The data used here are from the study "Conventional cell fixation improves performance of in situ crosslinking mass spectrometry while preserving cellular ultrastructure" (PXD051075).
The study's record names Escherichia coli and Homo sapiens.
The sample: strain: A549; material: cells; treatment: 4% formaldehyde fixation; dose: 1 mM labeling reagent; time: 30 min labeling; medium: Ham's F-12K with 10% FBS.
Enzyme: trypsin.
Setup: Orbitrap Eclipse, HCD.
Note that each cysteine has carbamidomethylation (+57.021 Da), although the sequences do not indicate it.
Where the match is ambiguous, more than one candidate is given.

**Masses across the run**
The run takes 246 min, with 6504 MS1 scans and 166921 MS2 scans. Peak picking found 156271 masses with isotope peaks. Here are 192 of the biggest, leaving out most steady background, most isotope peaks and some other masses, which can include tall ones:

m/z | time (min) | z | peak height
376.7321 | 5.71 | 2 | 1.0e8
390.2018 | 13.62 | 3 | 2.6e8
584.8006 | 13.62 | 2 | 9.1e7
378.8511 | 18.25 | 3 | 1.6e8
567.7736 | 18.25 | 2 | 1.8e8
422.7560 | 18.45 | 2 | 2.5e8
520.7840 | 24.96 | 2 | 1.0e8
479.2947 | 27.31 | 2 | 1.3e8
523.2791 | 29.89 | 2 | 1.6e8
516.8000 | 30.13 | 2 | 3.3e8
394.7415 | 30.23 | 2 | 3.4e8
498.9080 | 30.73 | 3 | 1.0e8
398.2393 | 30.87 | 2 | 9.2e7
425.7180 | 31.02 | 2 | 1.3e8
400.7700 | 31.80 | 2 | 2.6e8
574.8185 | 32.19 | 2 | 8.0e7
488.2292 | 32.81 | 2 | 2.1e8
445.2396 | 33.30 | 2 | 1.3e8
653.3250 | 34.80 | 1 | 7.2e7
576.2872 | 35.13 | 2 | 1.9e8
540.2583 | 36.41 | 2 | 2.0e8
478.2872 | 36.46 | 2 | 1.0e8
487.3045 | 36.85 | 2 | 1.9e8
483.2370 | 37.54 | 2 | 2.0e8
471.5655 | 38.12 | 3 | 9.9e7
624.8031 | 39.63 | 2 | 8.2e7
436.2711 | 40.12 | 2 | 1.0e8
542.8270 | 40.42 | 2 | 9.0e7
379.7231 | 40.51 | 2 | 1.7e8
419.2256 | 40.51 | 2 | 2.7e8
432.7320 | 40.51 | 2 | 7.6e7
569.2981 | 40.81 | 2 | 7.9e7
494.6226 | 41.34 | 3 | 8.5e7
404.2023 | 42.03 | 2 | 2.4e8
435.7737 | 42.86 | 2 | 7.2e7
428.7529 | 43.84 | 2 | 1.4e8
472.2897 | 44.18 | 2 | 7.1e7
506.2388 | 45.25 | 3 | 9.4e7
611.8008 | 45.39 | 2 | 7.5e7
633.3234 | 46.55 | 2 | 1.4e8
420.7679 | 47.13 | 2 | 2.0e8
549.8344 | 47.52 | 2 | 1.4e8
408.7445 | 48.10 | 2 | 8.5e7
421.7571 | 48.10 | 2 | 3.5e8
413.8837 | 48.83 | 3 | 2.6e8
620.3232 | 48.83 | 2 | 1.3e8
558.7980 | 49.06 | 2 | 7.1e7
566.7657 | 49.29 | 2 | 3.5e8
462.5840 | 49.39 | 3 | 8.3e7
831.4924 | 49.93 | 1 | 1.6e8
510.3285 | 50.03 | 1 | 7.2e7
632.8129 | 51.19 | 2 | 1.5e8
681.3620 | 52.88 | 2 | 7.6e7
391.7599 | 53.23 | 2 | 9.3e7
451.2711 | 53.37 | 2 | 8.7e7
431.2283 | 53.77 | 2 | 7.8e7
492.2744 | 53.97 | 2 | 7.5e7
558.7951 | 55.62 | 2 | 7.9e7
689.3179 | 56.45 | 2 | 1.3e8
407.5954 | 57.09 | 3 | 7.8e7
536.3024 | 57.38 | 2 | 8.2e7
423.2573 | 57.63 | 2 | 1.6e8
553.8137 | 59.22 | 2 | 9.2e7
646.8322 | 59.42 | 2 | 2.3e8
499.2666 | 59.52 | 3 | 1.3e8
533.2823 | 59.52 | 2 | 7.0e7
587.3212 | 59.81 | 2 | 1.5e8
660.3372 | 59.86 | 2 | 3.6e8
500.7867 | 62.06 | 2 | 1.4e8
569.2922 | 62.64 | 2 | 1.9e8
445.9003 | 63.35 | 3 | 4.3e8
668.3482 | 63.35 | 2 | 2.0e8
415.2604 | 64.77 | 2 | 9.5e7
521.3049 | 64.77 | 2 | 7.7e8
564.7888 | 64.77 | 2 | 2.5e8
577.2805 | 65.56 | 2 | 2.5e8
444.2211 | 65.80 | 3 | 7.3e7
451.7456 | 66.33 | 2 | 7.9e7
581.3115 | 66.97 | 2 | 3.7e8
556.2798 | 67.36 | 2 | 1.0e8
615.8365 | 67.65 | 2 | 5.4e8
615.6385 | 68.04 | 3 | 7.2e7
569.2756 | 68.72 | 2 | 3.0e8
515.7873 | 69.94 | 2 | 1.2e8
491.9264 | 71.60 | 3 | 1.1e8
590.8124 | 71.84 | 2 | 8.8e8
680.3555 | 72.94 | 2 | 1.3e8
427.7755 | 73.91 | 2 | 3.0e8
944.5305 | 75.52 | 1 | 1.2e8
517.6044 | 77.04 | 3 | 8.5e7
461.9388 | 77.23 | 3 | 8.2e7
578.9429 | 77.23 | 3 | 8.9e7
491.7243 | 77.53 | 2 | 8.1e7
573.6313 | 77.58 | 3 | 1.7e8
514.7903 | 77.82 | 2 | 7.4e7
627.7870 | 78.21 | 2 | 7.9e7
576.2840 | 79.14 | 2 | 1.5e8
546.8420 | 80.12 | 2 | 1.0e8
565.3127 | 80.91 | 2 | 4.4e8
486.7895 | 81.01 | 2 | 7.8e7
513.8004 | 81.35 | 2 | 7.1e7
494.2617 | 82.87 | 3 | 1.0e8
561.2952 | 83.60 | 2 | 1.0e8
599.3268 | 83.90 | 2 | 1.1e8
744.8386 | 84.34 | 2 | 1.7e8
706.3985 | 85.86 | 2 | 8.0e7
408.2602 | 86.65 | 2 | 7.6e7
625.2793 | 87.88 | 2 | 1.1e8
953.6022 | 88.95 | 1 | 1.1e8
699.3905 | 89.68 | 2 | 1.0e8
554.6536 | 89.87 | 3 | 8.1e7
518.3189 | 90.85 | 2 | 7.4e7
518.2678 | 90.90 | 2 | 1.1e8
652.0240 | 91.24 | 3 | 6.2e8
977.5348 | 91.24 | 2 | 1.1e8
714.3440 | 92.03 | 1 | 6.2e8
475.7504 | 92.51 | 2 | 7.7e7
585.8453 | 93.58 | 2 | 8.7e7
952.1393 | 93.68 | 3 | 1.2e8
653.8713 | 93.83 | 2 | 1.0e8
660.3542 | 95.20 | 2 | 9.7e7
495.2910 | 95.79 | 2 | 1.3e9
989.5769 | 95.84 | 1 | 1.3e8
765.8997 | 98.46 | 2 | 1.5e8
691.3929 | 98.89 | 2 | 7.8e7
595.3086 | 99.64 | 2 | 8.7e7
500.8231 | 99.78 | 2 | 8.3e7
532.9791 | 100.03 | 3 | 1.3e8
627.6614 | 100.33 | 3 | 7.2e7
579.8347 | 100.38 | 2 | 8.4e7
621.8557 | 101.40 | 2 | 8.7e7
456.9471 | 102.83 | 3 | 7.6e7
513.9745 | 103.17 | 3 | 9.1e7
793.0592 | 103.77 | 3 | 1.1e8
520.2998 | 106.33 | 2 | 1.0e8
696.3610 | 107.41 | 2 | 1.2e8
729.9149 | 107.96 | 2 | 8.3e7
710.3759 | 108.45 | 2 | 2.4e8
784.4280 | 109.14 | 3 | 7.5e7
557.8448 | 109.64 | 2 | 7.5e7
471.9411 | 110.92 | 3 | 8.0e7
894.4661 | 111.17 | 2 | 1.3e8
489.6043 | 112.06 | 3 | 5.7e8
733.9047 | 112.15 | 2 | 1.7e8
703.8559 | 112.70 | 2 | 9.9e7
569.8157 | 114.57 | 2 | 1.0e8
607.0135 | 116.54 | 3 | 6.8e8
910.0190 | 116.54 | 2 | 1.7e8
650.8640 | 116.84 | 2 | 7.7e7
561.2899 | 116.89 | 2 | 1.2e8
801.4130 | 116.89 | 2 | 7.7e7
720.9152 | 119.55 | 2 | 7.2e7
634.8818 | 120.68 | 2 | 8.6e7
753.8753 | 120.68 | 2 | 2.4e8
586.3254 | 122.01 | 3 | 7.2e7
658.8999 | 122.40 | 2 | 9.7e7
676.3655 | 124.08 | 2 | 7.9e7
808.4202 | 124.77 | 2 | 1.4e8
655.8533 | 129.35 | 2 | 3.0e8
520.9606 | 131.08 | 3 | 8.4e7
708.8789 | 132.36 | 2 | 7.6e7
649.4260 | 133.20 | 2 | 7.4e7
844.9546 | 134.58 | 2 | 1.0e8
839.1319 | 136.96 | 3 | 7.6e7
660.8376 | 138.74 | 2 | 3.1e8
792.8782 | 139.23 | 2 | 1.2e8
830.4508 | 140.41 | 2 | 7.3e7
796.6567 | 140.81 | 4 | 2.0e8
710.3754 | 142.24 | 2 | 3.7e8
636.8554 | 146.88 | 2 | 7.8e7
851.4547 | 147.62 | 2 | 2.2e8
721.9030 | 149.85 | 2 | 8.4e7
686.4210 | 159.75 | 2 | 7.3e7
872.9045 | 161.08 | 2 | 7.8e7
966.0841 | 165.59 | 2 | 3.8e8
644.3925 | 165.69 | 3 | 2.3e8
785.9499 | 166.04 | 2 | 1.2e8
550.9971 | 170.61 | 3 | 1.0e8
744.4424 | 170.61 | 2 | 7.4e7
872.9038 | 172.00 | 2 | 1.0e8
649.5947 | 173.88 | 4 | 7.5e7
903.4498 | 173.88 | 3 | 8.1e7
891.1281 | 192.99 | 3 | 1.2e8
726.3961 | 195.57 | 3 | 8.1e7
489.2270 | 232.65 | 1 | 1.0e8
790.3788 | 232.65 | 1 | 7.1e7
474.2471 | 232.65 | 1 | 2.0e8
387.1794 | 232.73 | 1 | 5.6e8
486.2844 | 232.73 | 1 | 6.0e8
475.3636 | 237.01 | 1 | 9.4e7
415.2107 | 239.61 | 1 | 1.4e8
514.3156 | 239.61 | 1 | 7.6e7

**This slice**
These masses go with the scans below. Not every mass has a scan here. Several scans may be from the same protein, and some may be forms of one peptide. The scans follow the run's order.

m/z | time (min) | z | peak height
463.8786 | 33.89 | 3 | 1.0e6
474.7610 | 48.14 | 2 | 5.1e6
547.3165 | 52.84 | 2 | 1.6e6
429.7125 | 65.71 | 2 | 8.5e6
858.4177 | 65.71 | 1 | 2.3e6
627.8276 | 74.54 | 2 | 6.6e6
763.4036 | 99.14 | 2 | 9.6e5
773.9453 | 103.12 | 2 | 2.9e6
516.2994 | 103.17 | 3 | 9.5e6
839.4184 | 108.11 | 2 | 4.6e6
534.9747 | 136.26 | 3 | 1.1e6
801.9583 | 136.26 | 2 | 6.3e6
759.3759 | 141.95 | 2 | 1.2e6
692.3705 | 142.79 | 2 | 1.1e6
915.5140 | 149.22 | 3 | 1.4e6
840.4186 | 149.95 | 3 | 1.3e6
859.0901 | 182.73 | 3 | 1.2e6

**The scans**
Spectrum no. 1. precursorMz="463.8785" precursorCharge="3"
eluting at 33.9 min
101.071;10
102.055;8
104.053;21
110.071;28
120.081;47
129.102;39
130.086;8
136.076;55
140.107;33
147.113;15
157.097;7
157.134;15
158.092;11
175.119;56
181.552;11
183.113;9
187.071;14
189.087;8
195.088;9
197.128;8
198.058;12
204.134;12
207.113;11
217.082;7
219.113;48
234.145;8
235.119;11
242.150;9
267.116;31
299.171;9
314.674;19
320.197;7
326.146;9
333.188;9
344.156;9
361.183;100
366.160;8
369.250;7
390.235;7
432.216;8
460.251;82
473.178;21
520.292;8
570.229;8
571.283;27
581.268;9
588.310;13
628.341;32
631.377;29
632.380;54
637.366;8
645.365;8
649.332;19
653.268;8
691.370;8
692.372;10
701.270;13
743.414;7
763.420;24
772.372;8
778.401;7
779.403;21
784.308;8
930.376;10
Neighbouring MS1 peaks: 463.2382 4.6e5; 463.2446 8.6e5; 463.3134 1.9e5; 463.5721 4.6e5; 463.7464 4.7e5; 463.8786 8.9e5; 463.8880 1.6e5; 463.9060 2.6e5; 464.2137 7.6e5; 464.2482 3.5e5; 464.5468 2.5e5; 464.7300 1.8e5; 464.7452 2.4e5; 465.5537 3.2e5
Assignment: MPHGYDTQVGER (firm, 99%)
Protein: Iron-sulfur clusters transporter ABCB7, mitochondrial (ABCB7, O75027)
Interpreted peaks: {"175.119": "y1+", "361.183": "y3+", "460.251": "y4+", "588.310": "y5+", "581.268": "y10++", "366.160": "b3+", "701.270": "b6+", "930.376": "b8+", "158.092": "y1-NH3+", "344.156": "y3-NH3+", "571.283": "y5-NH3+", "784.308": "b7-H2O+", "473.178": "int. HGYD", "570.229": "int. PHGYD", "101.071": "imm Q", "102.055": "imm E", "104.053": "imm M", "110.071": "imm H", "136.076": "imm Y"}

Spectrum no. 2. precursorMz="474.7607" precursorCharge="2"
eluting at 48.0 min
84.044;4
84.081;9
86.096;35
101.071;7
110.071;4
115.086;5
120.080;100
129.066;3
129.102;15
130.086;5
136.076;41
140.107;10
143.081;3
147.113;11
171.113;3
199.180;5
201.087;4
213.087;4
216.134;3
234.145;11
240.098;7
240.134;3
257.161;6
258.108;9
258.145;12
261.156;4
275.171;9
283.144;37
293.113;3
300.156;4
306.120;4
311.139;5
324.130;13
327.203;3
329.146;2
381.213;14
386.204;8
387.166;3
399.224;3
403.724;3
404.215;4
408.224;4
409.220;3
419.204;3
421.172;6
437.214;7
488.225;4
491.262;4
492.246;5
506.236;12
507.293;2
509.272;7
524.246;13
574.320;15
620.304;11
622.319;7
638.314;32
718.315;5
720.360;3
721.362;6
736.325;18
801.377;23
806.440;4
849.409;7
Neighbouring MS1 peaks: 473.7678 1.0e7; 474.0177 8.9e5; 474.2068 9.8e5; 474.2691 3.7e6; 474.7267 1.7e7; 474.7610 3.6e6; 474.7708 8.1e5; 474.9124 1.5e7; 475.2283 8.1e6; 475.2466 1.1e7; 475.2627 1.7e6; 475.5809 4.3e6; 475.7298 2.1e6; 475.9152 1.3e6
Assignment: AAK[Propionyl]DVFNK (fair, 75%)
Protein: Non-selective voltage-gated ion channel VDAC3 (VDAC3, Q9Y277), if the peptide is right
Interpreted peaks: {"147.113": "y1+", "261.156": "y2+", "408.224": "y3+", "507.293": "y4+", "622.319": "y5+", "806.440": "y6+", "403.724": "y6++", "143.081": "b2+", "327.203": "b3+", "129.102": "y1-H2O+", "130.086": "y1-NH3+", "115.086": "a2+", "399.224": "int. K[Propionyl]DV", "84.081": "imm K-NH3", "120.080": "imm F"}

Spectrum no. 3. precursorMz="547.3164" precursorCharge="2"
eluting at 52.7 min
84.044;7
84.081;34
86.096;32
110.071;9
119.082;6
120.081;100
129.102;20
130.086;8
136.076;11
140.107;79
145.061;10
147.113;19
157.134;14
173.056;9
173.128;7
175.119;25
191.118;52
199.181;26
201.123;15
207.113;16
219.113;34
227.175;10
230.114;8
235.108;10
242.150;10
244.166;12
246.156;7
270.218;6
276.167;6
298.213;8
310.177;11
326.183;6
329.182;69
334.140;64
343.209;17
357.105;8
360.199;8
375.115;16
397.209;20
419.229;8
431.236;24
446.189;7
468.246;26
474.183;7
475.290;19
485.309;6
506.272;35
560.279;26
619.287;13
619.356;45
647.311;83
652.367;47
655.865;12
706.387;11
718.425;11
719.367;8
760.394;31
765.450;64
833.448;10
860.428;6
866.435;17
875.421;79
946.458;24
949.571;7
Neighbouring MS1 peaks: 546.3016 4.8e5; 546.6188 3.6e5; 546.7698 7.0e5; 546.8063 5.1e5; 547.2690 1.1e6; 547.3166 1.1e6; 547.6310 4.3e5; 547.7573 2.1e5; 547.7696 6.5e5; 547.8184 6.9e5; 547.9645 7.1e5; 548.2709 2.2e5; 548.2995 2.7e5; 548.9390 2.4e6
Assignment: SGK[Propionyl]LK[Propionyl]ASYK (good, 90%)
Protein: Non-selective voltage-gated ion channel VDAC3 (VDAC3, Q9Y277)
Interpreted peaks: {"147.113": "y1+", "310.177": "y2+", "397.209": "y3+", "468.246": "y4+", "652.367": "y5+", "765.450": "y6+", "949.571": "y7+", "475.290": "y7++", "145.061": "b2+", "329.182": "b3+", "129.102": "y1-H2O+", "130.086": "y1-NH3+", "84.081": "imm K-NH3", "86.096": "imm L/I", "136.076": "imm Y"}

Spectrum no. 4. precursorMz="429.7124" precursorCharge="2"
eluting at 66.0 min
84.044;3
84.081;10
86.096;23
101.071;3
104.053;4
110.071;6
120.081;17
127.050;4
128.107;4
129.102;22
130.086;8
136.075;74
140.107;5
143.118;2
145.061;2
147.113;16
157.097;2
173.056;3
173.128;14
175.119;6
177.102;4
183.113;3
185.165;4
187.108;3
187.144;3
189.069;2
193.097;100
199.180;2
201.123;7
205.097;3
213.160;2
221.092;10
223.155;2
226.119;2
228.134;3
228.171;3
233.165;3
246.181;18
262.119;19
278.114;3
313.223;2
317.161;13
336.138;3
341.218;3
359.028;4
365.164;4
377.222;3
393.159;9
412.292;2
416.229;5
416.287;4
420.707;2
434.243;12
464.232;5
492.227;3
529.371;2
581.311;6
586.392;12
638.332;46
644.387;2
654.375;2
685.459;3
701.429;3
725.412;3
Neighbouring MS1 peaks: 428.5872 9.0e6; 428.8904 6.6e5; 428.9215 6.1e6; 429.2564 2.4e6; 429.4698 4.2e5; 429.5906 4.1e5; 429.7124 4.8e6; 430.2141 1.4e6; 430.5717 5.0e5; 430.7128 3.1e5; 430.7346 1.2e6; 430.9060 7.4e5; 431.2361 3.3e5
Assignment: GYGFGMVK (firm, 99%)
Protein: Non-selective voltage-gated ion channel VDAC3 (VDAC3, Q9Y277)
Interpreted peaks: {"147.113": "y1+", "246.181": "y2+", "377.222": "y3+", "434.243": "y4+", "581.311": "y5+", "638.332": "y6+", "221.092": "b2+", "278.114": "b3+", "129.102": "y1-H2O+", "130.086": "y1-NH3+", "228.171": "y2-H2O+", "416.229": "y4-H2O+", "193.097": "a2+", "420.707": "precursor-H2O++", "177.102": "int. GF-CO", "189.069": "int. GM", "205.097": "int. GF", "262.119": "int. GFG", "336.138": "int. FGM", "393.159": "int. GFGM", "84.081": "imm K-NH3", "104.053": "imm M", "120.081": "imm F", "136.075": "imm Y"}

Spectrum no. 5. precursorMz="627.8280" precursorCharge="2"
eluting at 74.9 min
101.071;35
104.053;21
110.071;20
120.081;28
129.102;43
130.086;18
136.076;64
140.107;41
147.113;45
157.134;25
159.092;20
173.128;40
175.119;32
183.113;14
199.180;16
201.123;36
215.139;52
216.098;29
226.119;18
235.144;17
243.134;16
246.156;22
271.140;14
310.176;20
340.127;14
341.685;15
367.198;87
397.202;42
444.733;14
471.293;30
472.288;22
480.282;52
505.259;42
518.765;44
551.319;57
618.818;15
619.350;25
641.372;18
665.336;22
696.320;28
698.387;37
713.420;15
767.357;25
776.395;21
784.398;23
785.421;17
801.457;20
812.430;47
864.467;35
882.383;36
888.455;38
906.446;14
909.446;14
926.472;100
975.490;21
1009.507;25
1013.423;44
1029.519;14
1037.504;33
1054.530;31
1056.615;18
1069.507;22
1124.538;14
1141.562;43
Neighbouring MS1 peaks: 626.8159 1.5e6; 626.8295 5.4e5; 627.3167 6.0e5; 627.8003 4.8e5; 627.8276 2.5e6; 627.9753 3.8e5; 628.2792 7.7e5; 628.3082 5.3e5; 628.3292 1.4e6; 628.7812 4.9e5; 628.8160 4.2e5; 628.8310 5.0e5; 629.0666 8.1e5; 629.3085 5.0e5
Assignment: LSQNNFALGYK (firm, 99%)
Protein: Non-selective voltage-gated ion channel VDAC3 (VDAC3, Q9Y277)
Interpreted peaks: {"147.113": "y1+", "310.176": "y2+", "367.198": "y3+", "480.282": "y4+", "551.319": "y5+", "698.387": "y6+", "812.430": "y7+", "926.472": "y8+", "1054.530": "y9+", "1141.562": "y10+", "201.123": "b2+", "888.455": "b8+", "129.102": "y1-H2O+", "130.086": "y1-NH3+", "909.446": "y8-NH3+", "1037.504": "y9-NH3+", "1124.538": "y10-NH3+", "183.113": "b2-H2O+", "173.128": "a2+", "618.818": "precursor-H2O++", "216.098": "int. SQ", "101.071": "imm Q", "120.081": "imm F", "136.076": "imm Y"}

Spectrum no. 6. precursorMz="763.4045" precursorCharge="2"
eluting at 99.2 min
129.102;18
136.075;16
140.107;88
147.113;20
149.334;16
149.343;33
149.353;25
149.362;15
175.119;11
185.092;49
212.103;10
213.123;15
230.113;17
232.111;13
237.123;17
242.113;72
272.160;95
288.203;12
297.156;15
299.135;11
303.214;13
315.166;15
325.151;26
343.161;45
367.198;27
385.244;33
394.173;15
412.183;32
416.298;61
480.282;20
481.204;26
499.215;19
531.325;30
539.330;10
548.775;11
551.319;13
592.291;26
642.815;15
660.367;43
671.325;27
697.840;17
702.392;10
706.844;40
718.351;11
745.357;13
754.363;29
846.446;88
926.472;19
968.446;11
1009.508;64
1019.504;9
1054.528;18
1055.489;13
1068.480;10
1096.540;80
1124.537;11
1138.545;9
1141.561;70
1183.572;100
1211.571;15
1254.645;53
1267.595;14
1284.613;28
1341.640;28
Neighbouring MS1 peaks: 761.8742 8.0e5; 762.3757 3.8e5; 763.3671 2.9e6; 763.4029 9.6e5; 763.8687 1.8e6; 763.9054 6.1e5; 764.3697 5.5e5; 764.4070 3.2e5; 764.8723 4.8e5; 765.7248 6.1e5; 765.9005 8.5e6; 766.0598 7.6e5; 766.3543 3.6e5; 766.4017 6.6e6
Against scan 5, the neutral mass is about 271.15 Da heavier. Recurring here: scan 5's y1+, y3+, y4+, y5+, y8+, y9+ and y10+.
Assignment: SK[Propionyl]LSQNNFALGYK (good, 90%)
Protein: Non-selective voltage-gated ion channel VDAC3 (VDAC3, Q9Y277)
Interpreted peaks: {"147.113": "y1+", "367.198": "y3+", "480.282": "y4+", "551.319": "y5+", "926.472": "y8+", "1054.528": "y9+", "1141.561": "y10+", "1254.645": "y11+", "272.160": "b2+", "385.244": "b3+", "129.102": "y1-H2O+", "1124.537": "y10-NH3+", "136.075": "imm Y"}

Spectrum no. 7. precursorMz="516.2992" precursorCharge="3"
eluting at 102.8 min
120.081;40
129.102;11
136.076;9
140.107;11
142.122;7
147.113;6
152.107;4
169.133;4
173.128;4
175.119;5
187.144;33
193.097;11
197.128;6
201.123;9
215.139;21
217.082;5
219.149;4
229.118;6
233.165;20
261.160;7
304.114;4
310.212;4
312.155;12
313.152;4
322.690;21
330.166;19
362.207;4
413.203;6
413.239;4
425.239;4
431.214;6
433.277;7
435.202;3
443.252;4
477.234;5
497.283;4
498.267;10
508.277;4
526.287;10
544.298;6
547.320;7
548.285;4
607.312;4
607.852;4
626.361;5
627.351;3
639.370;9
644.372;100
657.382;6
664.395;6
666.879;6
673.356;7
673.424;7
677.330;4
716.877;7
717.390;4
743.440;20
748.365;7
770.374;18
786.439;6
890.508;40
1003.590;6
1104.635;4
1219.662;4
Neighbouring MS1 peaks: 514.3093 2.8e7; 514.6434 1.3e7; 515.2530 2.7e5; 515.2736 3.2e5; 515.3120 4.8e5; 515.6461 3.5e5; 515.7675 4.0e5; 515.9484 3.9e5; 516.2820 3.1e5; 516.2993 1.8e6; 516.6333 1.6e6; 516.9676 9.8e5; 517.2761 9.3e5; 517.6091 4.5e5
Assignment: LTLDTIFVPNTGKK (firm, 99%)
Protein: Non-selective voltage-gated ion channel VDAC3 (VDAC3, Q9Y277)
Interpreted peaks: {"147.113": "y1+", "433.277": "y4+", "547.320": "y5+", "644.372": "y6+", "322.690": "y6++", "743.440": "y7+", "890.508": "y8+", "1003.590": "y9+", "1104.635": "y10+", "1219.662": "y11+", "666.879": "y12++", "215.139": "b2+", "443.252": "b4+", "544.298": "b5+", "657.382": "b6+", "129.102": "y1-H2O+", "626.361": "y6-H2O+", "627.351": "y6-NH3+", "197.128": "b2-H2O+", "310.212": "b3-H2O+", "425.239": "b4-H2O+", "526.287": "b5-H2O+", "639.370": "b6-H2O+", "786.439": "b7-H2O+", "187.144": "a2+", "201.123": "int. LD-CO", "217.082": "int. DT", "229.118": "int. LD", "233.165": "int. IF-CO", "261.160": "int. IF", "312.155": "int. TLD-H2O", "313.152": "int. PNT", "330.166": "int. TLD", "362.207": "int. TIF", "431.214": "int. TLDT", "477.234": "int. DTIF", "498.267": "int. PNTGK", "120.081": "imm F"}

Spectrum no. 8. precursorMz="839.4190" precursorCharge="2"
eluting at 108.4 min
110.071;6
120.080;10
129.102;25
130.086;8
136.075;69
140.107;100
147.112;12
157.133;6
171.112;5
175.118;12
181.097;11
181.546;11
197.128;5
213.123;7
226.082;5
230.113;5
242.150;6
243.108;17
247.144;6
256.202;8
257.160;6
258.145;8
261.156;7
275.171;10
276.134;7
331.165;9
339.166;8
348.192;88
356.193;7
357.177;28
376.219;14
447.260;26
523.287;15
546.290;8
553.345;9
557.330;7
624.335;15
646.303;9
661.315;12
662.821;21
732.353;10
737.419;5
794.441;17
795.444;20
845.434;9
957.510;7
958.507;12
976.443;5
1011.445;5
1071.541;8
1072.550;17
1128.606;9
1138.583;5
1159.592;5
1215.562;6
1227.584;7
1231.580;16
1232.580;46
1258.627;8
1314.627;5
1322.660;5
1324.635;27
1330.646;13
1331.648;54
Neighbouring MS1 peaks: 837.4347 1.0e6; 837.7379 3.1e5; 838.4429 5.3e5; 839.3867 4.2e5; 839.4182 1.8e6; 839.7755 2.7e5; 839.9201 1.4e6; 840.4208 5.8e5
Assignment: YK[Propionyl]VCNYGLTFTQK (good, 90%)
Protein: Non-selective voltage-gated ion channel VDAC3 (VDAC3, Q9Y277)
Interpreted peaks: {"147.112": "y1+", "275.171": "y2+", "376.219": "y3+", "523.287": "y4+", "624.335": "y5+", "737.419": "y6+", "794.441": "y7+", "957.510": "y8+", "1071.541": "y9+", "1231.580": "y10+", "1330.646": "y11+", "348.192": "b2+", "447.260": "b3+", "129.102": "y1-H2O+", "130.086": "y1-NH3+", "257.160": "y2-H2O+", "258.145": "y2-NH3+", "331.165": "b2-NH3+", "120.080": "imm F", "136.075": "imm Y"}

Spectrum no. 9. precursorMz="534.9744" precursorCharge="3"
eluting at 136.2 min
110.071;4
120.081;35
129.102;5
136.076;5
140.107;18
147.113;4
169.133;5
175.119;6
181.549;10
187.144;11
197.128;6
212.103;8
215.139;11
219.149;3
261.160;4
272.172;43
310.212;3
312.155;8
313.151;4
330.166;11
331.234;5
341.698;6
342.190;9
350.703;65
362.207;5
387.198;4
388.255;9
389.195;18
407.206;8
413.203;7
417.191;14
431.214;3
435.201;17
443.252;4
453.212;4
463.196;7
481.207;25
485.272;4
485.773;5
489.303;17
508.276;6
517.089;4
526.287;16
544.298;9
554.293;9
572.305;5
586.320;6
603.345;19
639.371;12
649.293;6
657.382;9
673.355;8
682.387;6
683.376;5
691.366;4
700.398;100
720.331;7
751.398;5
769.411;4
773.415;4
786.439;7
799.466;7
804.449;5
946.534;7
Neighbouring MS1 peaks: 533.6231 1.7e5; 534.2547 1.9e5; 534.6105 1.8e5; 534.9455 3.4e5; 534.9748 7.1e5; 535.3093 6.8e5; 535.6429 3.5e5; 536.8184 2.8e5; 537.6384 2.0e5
Relative to scan 7, this peptide measures about 56.03 Da heavier. Shared peaks include scan 7's b2+, b4+, b5+, b6+ and y1+. Shifted by that mass, divided by the ion's charge: scan 7's y4+ to 489.303, y5+ to 603.345, y6+ to 700.398, y6++ to 350.703, y7+ to 799.466.
Assignment: LTLDTIFVPNTGK[Propionyl]K (good, 90%)
Protein: Non-selective voltage-gated ion channel VDAC3 (VDAC3, Q9Y277)
Interpreted peaks: {"147.113": "y1+", "331.234": "y2+", "388.255": "y3+", "489.303": "y4+", "603.345": "y5+", "700.398": "y6+", "350.703": "y6++", "799.466": "y7+", "946.534": "y8+", "215.139": "b2+", "443.252": "b4+", "544.298": "b5+", "657.382": "b6+", "804.449": "b7+", "129.102": "y1-H2O+", "586.320": "y5-NH3+", "682.387": "y6-H2O+", "683.376": "y6-NH3+", "341.698": "y6-H2O++", "342.190": "y6-NH3++", "197.128": "b2-H2O+", "310.212": "b3-H2O+", "526.287": "b5-H2O+", "639.371": "b6-H2O+", "786.439": "b7-H2O+", "187.144": "a2+", "212.103": "int. PN", "261.160": "int. IF", "312.155": "int. TLD-H2O", "313.151": "int. PNT", "330.166": "int. TLD", "362.207": "int. TIF", "431.214": "int. TLDT", "554.293": "int. PNTGK[Propionyl]", "120.081": "imm F"}

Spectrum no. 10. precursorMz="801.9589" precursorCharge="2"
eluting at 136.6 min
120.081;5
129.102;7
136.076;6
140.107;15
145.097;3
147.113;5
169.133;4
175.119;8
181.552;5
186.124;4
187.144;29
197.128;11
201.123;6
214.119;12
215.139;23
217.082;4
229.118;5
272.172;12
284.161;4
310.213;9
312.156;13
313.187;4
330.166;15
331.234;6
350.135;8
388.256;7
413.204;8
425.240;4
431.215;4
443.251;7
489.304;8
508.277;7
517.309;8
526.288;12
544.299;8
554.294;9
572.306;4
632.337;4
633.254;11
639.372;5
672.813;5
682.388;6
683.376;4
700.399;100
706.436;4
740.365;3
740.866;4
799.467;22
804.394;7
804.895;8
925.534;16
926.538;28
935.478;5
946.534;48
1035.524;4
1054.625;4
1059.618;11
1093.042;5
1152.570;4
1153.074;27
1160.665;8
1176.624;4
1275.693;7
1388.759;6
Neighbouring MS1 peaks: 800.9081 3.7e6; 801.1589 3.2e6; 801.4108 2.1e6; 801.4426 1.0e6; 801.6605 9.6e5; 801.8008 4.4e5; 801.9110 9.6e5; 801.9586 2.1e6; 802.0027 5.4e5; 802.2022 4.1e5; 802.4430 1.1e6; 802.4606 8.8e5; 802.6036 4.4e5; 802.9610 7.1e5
Same neutral mass as scan 9, in a different charge state and at about the same time. Recurring here: scan 9's b5+, y1+, y2+, y3+, y4+, y6+, y7+ and y8+.
Assignment: LTLDTIFVPNTGK[Propionyl]K (good, 90%)
Protein: Non-selective voltage-gated ion channel VDAC3 (VDAC3, Q9Y277)
Interpreted peaks: {"147.113": "y1+", "331.234": "y2+", "388.256": "y3+", "489.304": "y4+", "700.399": "y6+", "799.467": "y7+", "946.534": "y8+", "1059.618": "y9+", "1160.665": "y10+", "1275.693": "y11+", "215.139": "b2+", "443.251": "b4+", "544.299": "b5+", "129.102": "y1-H2O+", "682.388": "y6-H2O+", "683.376": "y6-NH3+", "197.128": "b2-H2O+", "310.213": "b3-H2O+", "425.240": "b4-H2O+", "526.288": "b5-H2O+", "639.372": "b6-H2O+", "187.144": "a2+", "201.123": "int. LD-CO", "217.082": "int. DT", "229.118": "int. LD", "312.156": "int. TLD-H2O", "330.166": "int. TLD", "431.215": "int. TLDT", "554.294": "int. PNTGK[Propionyl]", "120.081": "imm F"}

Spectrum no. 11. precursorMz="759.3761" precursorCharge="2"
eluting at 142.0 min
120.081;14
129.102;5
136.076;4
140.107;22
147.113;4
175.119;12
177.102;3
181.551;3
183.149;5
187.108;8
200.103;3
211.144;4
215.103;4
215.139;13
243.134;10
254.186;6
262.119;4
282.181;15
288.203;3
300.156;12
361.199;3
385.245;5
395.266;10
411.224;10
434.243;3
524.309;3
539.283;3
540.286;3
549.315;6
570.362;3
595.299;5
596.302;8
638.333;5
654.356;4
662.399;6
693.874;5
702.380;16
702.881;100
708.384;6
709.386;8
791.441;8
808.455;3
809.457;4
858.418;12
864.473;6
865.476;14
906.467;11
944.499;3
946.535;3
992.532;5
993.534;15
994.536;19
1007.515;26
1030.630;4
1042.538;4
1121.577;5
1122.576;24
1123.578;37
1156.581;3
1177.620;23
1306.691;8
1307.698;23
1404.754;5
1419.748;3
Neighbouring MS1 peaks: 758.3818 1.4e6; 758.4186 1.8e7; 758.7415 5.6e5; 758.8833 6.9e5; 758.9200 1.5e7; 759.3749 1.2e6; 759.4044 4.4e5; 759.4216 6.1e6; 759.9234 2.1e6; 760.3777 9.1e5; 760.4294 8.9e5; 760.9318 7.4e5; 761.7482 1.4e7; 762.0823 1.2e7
Assignment: DVFNK[Propionyl]GYGFGMVK (tentative, 40%)
Protein: Non-selective voltage-gated ion channel VDAC3 (VDAC3, Q9Y277), if the peptide is right
Interpreted peaks: {"147.113": "y1+", "434.243": "y4+", "638.333": "y6+", "858.418": "y8+", "1042.538": "y9+", "1156.581": "y10+", "215.103": "b2+", "129.102": "y1-H2O+", "187.108": "a2+", "120.081": "imm F", "136.076": "imm Y"}

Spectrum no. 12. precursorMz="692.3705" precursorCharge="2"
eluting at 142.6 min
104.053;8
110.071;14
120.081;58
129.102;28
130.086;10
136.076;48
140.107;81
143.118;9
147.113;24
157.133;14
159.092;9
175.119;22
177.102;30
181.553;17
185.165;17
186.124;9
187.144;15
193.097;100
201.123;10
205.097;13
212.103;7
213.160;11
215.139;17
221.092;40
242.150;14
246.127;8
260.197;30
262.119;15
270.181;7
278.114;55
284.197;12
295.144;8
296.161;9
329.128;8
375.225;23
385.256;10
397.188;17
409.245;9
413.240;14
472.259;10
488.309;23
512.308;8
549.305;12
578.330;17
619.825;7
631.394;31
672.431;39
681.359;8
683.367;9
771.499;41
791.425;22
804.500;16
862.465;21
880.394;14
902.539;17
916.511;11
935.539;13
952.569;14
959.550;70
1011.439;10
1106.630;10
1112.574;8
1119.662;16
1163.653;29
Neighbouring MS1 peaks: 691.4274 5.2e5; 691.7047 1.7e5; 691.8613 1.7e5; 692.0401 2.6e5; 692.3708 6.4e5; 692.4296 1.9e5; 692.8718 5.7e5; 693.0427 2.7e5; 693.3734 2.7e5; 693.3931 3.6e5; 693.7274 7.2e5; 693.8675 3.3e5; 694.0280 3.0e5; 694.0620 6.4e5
Compared with scan 4, this peptide measures about 525.32 Da heavier. Shared peaks include scan 4's b2+, b3+ and y1+. Moved by the same mass: that scan's y2+ to 771.499 (y6+ here), y3+ to 902.539 (y7+ here), y5+ to 1106.630 (y9+ here), y6+ to 1163.653 (y10+ here).
Assignment: GYGFGMVK[Propionyl]IDLK (good, 90%)
Protein: Non-selective voltage-gated ion channel VDAC3 (VDAC3, Q9Y277)
Interpreted peaks: {"147.113": "y1+", "260.197": "y2+", "375.225": "y3+", "488.309": "y4+", "672.431": "y5+", "771.499": "y6+", "902.539": "y7+", "1106.630": "y9+", "1163.653": "y10+", "221.092": "b2+", "278.114": "b3+", "129.102": "y1-H2O+", "130.086": "y1-NH3+", "193.097": "a2+", "683.367": "precursor-H2O++", "177.102": "int. GF-CO", "205.097": "int. GF", "262.119": "int. GFG", "284.197": "int. VK[Propionyl]", "413.240": "int. K[Propionyl]ID", "472.259": "int. GMVK[Propionyl]", "512.308": "int. VK[Propionyl]ID", "104.053": "imm M", "120.081": "imm F", "136.076": "imm Y"}

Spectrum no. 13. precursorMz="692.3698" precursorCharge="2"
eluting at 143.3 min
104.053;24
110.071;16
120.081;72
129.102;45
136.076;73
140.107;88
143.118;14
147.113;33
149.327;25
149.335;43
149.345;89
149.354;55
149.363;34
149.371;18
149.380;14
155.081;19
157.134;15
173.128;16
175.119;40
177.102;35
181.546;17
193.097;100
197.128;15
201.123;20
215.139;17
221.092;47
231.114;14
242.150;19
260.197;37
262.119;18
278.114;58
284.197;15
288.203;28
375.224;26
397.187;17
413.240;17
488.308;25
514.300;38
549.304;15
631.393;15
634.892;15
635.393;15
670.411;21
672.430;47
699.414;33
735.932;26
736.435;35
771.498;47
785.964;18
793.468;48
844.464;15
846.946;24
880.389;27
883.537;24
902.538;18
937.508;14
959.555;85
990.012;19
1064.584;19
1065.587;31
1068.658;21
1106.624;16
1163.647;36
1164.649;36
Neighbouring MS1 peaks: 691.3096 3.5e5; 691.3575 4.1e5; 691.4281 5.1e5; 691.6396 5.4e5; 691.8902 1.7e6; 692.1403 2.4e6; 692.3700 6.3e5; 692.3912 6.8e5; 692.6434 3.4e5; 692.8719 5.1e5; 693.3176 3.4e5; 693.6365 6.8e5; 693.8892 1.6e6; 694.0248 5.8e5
The same precursor as scan 12. Shared peaks include that scan's y2+, y3+, y4+, y5+, y6+, y7+, y9+ and y10+.
Assignment: GYGFGMVK[Propionyl]IDLK (good, 90%)
Protein: Non-selective voltage-gated ion channel VDAC3 (VDAC3, Q9Y277)
Interpreted peaks: {"147.113": "y1+", "260.197": "y2+", "375.224": "y3+", "488.308": "y4+", "672.430": "y5+", "771.498": "y6+", "902.538": "y7+", "959.555": "y8+", "1106.624": "y9+", "1163.647": "y10+", "221.092": "b2+", "278.114": "b3+", "129.102": "y1-H2O+", "193.097": "a2+", "262.119": "int. GFG", "413.240": "int. K[Propionyl]ID", "104.053": "imm M", "120.081": "imm F", "136.076": "imm Y", "1164.649": "y10+ M+1"}

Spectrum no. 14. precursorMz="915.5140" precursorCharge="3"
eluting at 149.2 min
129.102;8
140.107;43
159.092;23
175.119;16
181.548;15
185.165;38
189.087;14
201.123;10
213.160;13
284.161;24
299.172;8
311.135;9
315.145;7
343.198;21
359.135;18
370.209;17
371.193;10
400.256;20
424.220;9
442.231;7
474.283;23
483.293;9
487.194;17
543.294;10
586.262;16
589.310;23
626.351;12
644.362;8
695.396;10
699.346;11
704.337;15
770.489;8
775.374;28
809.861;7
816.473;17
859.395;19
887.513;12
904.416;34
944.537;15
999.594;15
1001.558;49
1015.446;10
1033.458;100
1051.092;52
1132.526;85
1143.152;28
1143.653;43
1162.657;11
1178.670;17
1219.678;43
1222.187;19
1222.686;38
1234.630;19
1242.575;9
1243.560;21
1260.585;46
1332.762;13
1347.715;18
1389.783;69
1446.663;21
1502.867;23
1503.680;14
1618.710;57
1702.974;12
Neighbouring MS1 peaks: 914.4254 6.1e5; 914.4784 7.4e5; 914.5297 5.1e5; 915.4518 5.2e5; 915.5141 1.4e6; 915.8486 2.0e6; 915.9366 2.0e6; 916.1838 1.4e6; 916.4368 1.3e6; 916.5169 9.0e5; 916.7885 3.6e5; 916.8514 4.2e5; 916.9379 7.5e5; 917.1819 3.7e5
Assignment: TSLSAK[Propionyl]VNNASLIGLGYTQTLRPGVK (good, 90%)
Protein: Non-selective voltage-gated ion channel VDAC3 (VDAC3, Q9Y277)
Interpreted peaks: {"400.256": "y4+", "770.489": "y7+", "999.594": "y9+", "1162.657": "y10+", "1219.678": "y11+", "1332.762": "y12+", "1389.783": "y13+", "695.396": "y13++", "1502.867": "y14+", "1702.974": "y16+", "887.513": "y17++", "944.537": "y18++", "1001.558": "y19++", "1051.092": "y20++", "1143.152": "y21++", "1178.670": "y22++", "1222.187": "y23++", "189.087": "b2+", "644.362": "b6+", "129.102": "y1-H2O+", "284.161": "b3-H2O+", "371.193": "b4-H2O+", "442.231": "b5-H2O+", "626.351": "b6-H2O+", "343.198": "int. SAK[Propionyl]", "1143.653": "y21++ M+1", "1222.686": "y23++ M+1"}

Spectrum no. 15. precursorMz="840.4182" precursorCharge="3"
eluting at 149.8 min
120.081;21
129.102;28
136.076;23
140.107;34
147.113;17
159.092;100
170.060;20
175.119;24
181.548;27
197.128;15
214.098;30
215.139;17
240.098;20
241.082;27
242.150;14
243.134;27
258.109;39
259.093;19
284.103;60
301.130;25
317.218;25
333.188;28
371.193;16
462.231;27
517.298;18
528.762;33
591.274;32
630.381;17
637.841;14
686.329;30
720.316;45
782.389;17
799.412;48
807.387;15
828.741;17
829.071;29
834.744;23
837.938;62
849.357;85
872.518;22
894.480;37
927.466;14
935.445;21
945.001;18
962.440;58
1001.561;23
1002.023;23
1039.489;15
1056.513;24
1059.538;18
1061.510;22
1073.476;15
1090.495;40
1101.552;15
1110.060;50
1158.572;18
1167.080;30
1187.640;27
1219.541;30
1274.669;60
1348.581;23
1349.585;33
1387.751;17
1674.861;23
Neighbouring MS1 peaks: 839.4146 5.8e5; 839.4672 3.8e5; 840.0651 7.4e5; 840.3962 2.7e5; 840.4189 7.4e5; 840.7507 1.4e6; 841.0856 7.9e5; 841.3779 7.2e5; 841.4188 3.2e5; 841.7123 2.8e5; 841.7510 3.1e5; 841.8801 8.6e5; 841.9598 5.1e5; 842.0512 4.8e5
Assignment: WNTDNTLGTEISWENKLAEGLK (firm, 99%)
Protein: Non-selective voltage-gated ion channel VDAC3 (VDAC3, Q9Y277)
Interpreted peaks: {"147.113": "y1+", "317.218": "y3+", "517.298": "y5+", "630.381": "y6+", "872.518": "y8+", "1001.561": "y9+", "1187.640": "y10+", "1274.669": "y11+", "637.841": "y11++", "1387.751": "y12+", "1674.861": "y15+", "837.938": "y15++", "894.480": "y16++", "945.001": "y17++", "1002.023": "y18++", "1059.538": "y19++", "1110.060": "y20++", "1167.080": "y21++", "301.130": "b2+", "129.102": "y1-H2O+", "1101.552": "y20-NH3++", "1158.572": "y21-NH3++", "284.103": "b2-NH3+", "834.744": "precursor-NH3+++", "197.128": "int. TL-H2O", "215.139": "int. TL", "240.098": "int. AEG-H2O", "243.134": "int. EI", "258.109": "int. AEG", "371.193": "int. LAEG", "159.092": "imm W"}

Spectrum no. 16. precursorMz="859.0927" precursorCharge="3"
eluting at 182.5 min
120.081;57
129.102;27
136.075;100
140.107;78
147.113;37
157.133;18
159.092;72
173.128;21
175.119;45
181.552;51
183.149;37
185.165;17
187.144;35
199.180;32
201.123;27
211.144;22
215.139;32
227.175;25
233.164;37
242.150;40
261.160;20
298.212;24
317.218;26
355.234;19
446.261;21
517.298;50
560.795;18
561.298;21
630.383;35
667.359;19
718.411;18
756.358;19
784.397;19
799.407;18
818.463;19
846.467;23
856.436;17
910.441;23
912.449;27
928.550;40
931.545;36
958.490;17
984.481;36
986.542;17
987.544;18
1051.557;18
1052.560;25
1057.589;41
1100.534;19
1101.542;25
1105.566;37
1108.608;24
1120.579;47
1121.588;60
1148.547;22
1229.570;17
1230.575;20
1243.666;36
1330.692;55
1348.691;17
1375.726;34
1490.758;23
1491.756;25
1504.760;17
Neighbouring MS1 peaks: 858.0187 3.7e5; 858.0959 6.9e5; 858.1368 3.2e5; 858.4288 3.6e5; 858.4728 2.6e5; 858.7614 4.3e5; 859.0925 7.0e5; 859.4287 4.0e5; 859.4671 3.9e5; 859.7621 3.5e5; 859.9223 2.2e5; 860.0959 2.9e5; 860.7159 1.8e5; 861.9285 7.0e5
Assignment: WNTDNTLGTEISWENK[Propionyl]LAEGLK (tentative, 40%)
Protein: Non-selective voltage-gated ion channel VDAC3 (VDAC3, Q9Y277), if the peptide is right
Interpreted peaks: {"147.113": "y1+", "317.218": "y3+", "446.261": "y4+", "517.298": "y5+", "630.383": "y6+", "928.550": "y8+", "1057.589": "y9+", "1243.666": "y10+", "1330.692": "y11+", "129.102": "y1-H2O+", "159.092": "imm W"}

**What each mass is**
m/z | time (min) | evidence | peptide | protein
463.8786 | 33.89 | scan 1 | MPHGYDTQVGER | ABCB7
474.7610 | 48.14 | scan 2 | AAK[Propionyl]DVFNK (uncertain) | VDAC3, if the peptide is right
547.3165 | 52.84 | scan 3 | SGK[Propionyl]LK[Propionyl]ASYK | VDAC3
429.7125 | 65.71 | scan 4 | GYGFGMVK | VDAC3
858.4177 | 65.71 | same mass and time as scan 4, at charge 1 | GYGFGMVK | VDAC3
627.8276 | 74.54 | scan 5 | LSQNNFALGYK | VDAC3
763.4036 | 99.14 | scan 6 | SK[Propionyl]LSQNNFALGYK | VDAC3
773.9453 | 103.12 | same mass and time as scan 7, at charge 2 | LTLDTIFVPNTGKK | VDAC3
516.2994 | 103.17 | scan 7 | LTLDTIFVPNTGKK | VDAC3
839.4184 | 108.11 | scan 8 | YK[Propionyl]VCNYGLTFTQK | VDAC3
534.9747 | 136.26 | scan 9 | LTLDTIFVPNTGK[Propionyl]K | VDAC3
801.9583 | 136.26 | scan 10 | LTLDTIFVPNTGK[Propionyl]K | VDAC3
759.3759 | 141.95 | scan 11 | DVFNK[Propionyl]GYGFGMVK (only a guess) | VDAC3, if the peptide is right
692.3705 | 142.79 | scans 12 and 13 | GYGFGMVK[Propionyl]IDLK | VDAC3
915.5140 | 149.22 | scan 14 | TSLSAK[Propionyl]VNNASLIGLGYTQTLRPGVK | VDAC3
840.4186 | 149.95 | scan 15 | WNTDNTLGTEISWENKLAEGLK | VDAC3
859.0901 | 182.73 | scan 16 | WNTDNTLGTEISWENK[Propionyl]LAEGLK (only a guess) | VDAC3, if the peptide is right

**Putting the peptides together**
- Scans 3, 4, 5, 6, 7, 8, 9, 10, 12, 13, 14 and 15: 9 peptides of Non-selective voltage-gated ion channel VDAC3 (VDAC3, Q9Y277). These scans cover residues 21-32, 62-119, 162-174 and 231-256 of its 283 residues. Scans 2, 11 and 16 may belong here too.